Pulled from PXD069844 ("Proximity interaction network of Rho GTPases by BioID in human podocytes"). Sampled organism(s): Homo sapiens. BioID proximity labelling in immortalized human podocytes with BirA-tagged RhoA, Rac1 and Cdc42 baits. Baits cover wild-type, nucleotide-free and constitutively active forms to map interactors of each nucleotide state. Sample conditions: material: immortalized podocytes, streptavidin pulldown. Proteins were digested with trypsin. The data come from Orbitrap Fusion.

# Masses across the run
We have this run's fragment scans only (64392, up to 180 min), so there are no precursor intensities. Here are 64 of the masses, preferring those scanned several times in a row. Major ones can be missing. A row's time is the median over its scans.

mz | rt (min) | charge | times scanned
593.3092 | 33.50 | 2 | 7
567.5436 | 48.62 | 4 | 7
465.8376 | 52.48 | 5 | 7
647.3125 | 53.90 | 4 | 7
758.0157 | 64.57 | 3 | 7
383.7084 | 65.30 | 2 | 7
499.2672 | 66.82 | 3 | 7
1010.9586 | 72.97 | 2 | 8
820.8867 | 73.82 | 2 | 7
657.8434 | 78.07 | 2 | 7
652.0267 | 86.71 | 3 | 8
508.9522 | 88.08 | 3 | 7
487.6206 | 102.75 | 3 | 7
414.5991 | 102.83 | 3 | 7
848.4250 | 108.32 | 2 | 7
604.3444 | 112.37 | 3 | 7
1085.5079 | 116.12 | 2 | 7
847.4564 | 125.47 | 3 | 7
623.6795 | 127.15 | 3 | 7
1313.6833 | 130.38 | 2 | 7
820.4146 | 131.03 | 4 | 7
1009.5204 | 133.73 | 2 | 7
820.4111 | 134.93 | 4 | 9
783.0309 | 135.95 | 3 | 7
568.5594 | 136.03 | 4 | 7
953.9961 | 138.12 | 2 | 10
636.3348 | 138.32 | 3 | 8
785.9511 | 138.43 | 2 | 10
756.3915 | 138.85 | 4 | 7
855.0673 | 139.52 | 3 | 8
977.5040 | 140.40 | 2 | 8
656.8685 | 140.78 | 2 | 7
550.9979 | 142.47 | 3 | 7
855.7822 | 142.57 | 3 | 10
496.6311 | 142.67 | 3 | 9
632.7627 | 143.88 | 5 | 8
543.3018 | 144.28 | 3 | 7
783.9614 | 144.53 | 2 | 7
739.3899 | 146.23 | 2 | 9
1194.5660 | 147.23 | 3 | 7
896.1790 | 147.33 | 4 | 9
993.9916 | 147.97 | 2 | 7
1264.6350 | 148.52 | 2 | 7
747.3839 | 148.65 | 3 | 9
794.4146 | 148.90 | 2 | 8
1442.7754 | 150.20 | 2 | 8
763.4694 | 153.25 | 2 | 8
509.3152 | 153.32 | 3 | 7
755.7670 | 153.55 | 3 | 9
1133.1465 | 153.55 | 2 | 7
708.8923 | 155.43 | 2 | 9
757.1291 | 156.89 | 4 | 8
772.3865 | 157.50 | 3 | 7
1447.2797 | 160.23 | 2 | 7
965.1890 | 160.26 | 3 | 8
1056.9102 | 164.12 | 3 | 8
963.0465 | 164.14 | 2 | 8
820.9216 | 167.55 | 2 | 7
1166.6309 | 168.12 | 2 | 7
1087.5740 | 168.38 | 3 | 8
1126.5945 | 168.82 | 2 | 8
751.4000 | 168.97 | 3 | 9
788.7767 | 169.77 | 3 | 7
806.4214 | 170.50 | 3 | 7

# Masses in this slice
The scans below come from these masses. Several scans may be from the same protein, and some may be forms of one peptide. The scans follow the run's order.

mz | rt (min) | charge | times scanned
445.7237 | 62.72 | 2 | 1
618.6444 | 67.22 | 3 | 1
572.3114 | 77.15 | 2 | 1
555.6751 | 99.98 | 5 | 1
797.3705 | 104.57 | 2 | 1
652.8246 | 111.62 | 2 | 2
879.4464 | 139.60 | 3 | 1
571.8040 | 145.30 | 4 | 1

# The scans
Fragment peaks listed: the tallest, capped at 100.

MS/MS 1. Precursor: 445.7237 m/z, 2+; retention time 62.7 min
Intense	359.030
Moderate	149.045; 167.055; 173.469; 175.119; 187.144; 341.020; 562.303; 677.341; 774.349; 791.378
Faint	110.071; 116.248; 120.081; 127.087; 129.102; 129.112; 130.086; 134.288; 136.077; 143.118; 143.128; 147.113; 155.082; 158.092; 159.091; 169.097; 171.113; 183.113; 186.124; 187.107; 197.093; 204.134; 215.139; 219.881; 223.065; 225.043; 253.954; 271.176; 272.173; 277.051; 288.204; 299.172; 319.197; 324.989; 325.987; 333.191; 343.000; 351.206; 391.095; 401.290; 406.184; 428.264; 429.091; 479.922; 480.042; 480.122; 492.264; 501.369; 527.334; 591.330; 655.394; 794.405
Best match: VNDC[+58.0055]ILR
Confidence in the match: 99%
Protein: Disks large homolog 1 (DLG1, Q12959) (or a close relative)
Fragment assignments: 175.119 y1, 288.204 y2, 401.290 y3, 562.303 y4, 677.341 y5, 791.378 y6, 158.092 y1-NH3, 271.176 y2-NH3, 774.349 y6-NH3, 197.093 b2-NH3, 186.124 a2, 391.095 internal NDC[+58.0055]

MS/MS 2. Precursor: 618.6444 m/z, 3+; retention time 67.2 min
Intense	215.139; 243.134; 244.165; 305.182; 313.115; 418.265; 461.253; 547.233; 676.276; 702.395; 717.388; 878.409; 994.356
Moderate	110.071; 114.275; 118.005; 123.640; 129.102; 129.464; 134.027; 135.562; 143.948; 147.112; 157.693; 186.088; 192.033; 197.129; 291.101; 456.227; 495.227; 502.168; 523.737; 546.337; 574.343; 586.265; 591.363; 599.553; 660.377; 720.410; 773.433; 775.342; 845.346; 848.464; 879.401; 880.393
Best match: EIVHIQAGQC[+58.0055]GNQIGTK
Confidence in the match: 99%
Protein: Tubulin beta-6 chain (TUBB6, Q9BUF5)
Fragment assignments: 147.112 y1, 305.182 y3, 418.265 y4, 660.377 y6, 717.388 y7, 878.409 y8, 243.134 b2, 720.410 b6, 848.464 b8, 129.102 y1-H2O, 495.227 y9-NH3++, 523.737 y10-NH3++, 461.253 b4-H2O, 574.343 b5-H2O, 702.395 b6-H2O, 773.433 b7-H2O, 215.139 a2, 186.088 internal GQ, 110.071 Imm-H

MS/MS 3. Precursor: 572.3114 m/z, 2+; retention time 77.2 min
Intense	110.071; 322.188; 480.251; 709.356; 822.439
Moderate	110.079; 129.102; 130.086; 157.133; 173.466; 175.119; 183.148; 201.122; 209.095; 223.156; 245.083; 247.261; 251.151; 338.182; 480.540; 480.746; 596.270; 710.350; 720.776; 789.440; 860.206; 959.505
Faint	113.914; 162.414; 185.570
Best match: ALHLLEEYR
Confidence in the match: 99%
Protein: Disks large homolog 1 (DLG1, Q12959)
Fragment assignments: 175.119 y1, 338.182 y2, 596.270 y4, 709.356 y5, 822.439 y6, 959.505 y7, 480.251 y7++, 322.188 b3, 157.133 a2, 223.156 internal LH-CO, 251.151 internal LH, 110.071 Imm-H

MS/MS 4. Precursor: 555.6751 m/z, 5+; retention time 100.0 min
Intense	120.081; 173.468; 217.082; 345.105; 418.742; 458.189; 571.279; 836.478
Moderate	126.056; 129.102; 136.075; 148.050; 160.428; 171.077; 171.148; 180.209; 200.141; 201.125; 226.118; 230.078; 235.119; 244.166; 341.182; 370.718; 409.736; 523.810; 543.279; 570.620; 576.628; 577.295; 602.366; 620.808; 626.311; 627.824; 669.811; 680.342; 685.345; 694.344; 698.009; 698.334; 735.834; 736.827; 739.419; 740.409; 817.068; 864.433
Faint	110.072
Best match: INDDLISEFPDKFGSC[+58.0055]VPHTTRPK
Confidence in the match: 90%
Protein: Disks large homolog 1 (DLG1, Q12959) (or a close relative)
Fragment assignments: 244.166 y2, 602.366 y5, 739.419 y6, 836.478 y7, 418.742 y7++, 620.808 y11++, 864.433 y15++, 576.628 y15+++, 458.189 b4, 571.279 b5, 694.344 b12++, 129.102 y1-H2O, 409.736 y7-H2O++, 685.345 b12-H2O++, 200.141 a2, 543.279 a5, 201.125 internal IS, 217.082 internal SE, 230.078 internal ND, 235.119 internal PH, 341.182 internal PDK, 345.105 internal NDD, 110.072 Imm-H, 120.081 Imm-F

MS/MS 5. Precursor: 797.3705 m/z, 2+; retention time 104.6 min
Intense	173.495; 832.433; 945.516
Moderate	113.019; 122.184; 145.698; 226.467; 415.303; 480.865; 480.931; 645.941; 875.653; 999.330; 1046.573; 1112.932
Best match: EAC[+58.0055]WTISNITAGNR
Confidence in the match: 60%
Other candidates: another sequence or form [40%]
Protein: Importin subunit alpha-7 (KPNA6, O60684) (or a close relative), if the peptide is right
Fragment assignments: 832.433 y8, 945.516 y9, 1046.573 y10

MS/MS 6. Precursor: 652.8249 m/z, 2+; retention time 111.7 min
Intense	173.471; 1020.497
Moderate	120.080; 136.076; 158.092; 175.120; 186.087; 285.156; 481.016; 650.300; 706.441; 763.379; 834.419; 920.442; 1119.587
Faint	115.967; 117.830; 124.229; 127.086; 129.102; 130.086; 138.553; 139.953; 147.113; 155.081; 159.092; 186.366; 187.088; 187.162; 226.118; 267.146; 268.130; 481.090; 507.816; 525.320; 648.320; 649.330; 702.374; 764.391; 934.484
Best match: NAVWALSNLC[+58.0055]R
Confidence in the match: 99%
Protein: Importin subunit alpha-7 (KPNA6, O60684) (or a close relative)
Fragment assignments: 175.120 y1, 650.300 y5, 763.379 y6, 834.419 y7, 1020.497 y8, 186.087 b2, 285.156 b3, 267.146 b3-H2O, 268.130 b3-NH3, 158.092 a2, 159.092 Imm-W

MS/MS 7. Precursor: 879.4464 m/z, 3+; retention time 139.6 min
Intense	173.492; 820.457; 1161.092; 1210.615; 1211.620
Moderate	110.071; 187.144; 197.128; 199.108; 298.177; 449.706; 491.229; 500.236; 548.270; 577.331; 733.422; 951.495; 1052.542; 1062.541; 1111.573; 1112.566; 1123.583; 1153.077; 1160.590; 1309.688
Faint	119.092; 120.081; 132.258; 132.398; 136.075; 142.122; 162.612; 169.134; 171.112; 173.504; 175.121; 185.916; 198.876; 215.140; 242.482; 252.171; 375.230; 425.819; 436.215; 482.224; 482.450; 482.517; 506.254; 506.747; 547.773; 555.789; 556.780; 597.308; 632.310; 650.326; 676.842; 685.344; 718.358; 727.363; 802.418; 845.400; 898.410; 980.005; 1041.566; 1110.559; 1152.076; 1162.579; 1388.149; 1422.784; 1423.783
Best match: LTTPTYGDLN[+0.9840]HLVSATMSGVTTSLR
Confidence in the match: 50%
Other candidates: another sequence or form [50%]
Protein: Tubulin beta-6 chain (TUBB6, Q9BUF5), if the peptide is right
Fragment assignments: 175.121 y1, 375.230 y3, 577.331 y5, 733.422 y7, 820.457 y8, 951.495 y9, 1052.542 y10, 1123.583 y11, 1210.615 y12, 1309.688 y13, 1422.784 y14, 1112.566 y21++, 1161.092 y22++, 1211.620 y23++, 215.140 b2, 1152.076 y22-H2O++, 197.128 b2-H2O, 298.177 b3-H2O, 187.144 a2, 171.112 internal TP-CO, 199.108 internal TP, 110.071 Imm-H, 136.075 Imm-Y, 1423.783 y14 M+1

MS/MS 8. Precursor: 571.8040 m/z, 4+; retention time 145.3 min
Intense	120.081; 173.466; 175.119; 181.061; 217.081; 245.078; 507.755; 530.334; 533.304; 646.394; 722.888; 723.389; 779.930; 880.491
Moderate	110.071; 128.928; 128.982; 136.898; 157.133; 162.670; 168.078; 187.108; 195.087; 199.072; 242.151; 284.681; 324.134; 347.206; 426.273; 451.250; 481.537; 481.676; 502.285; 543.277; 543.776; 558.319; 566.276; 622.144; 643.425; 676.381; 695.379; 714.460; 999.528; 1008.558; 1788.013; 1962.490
Best match: DEQGALLLGHELQSFLK[+58.0055]TAR
Confidence in the match: 40%
Other candidates: another sequence or form [60%]
Protein: HMG domain-containing protein 4 (HMGXB4, Q9UGU5), if the peptide is right
Fragment assignments: 175.119 y1, 347.206 y3, 533.304 y4, 646.394 y5, 880.491 y7, 1008.558 y8, 722.888 y12++, 245.078 b2, 217.081 a2, 242.151 internal GAL, 324.134 internal GHE, 110.071 Imm-H, 120.081 Imm-F, 723.389 y12++ M+1

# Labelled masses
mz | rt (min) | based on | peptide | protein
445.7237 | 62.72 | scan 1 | VNDC[+58.0055]ILR | DLG1 (or a close relative)
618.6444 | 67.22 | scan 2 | EIVHIQAGQC[+58.0055]GNQIGTK | TUBB6
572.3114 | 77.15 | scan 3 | ALHLLEEYR | DLG1
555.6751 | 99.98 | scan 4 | INDDLISEFPDKFGSC[+58.0055]VPHTTRPK | DLG1 (or a close relative)
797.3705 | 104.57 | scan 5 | EAC[+58.0055]WTISNITAGNR (uncertain) | KPNA6 (or a close relative), if the peptide is right
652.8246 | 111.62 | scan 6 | NAVWALSNLC[+58.0055]R | KPNA6 (or a close relative)
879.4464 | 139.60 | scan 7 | LTTPTYGDLN[+0.9840]HLVSATMSGVTTSLR (uncertain) | TUBB6, if the peptide is right
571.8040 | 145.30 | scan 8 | DEQGALLLGHELQSFLK[+58.0055]TAR (only a guess) | HMGXB4, if the peptide is right

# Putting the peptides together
- Scans 1, 3 and 4: 3 peptides of Disks large homolog 1 (DLG1, Q12959). These scans cover residues 11-19, 272-278 and 727-750 of its 904 residues. 2 of the peptides could also come from a close relative.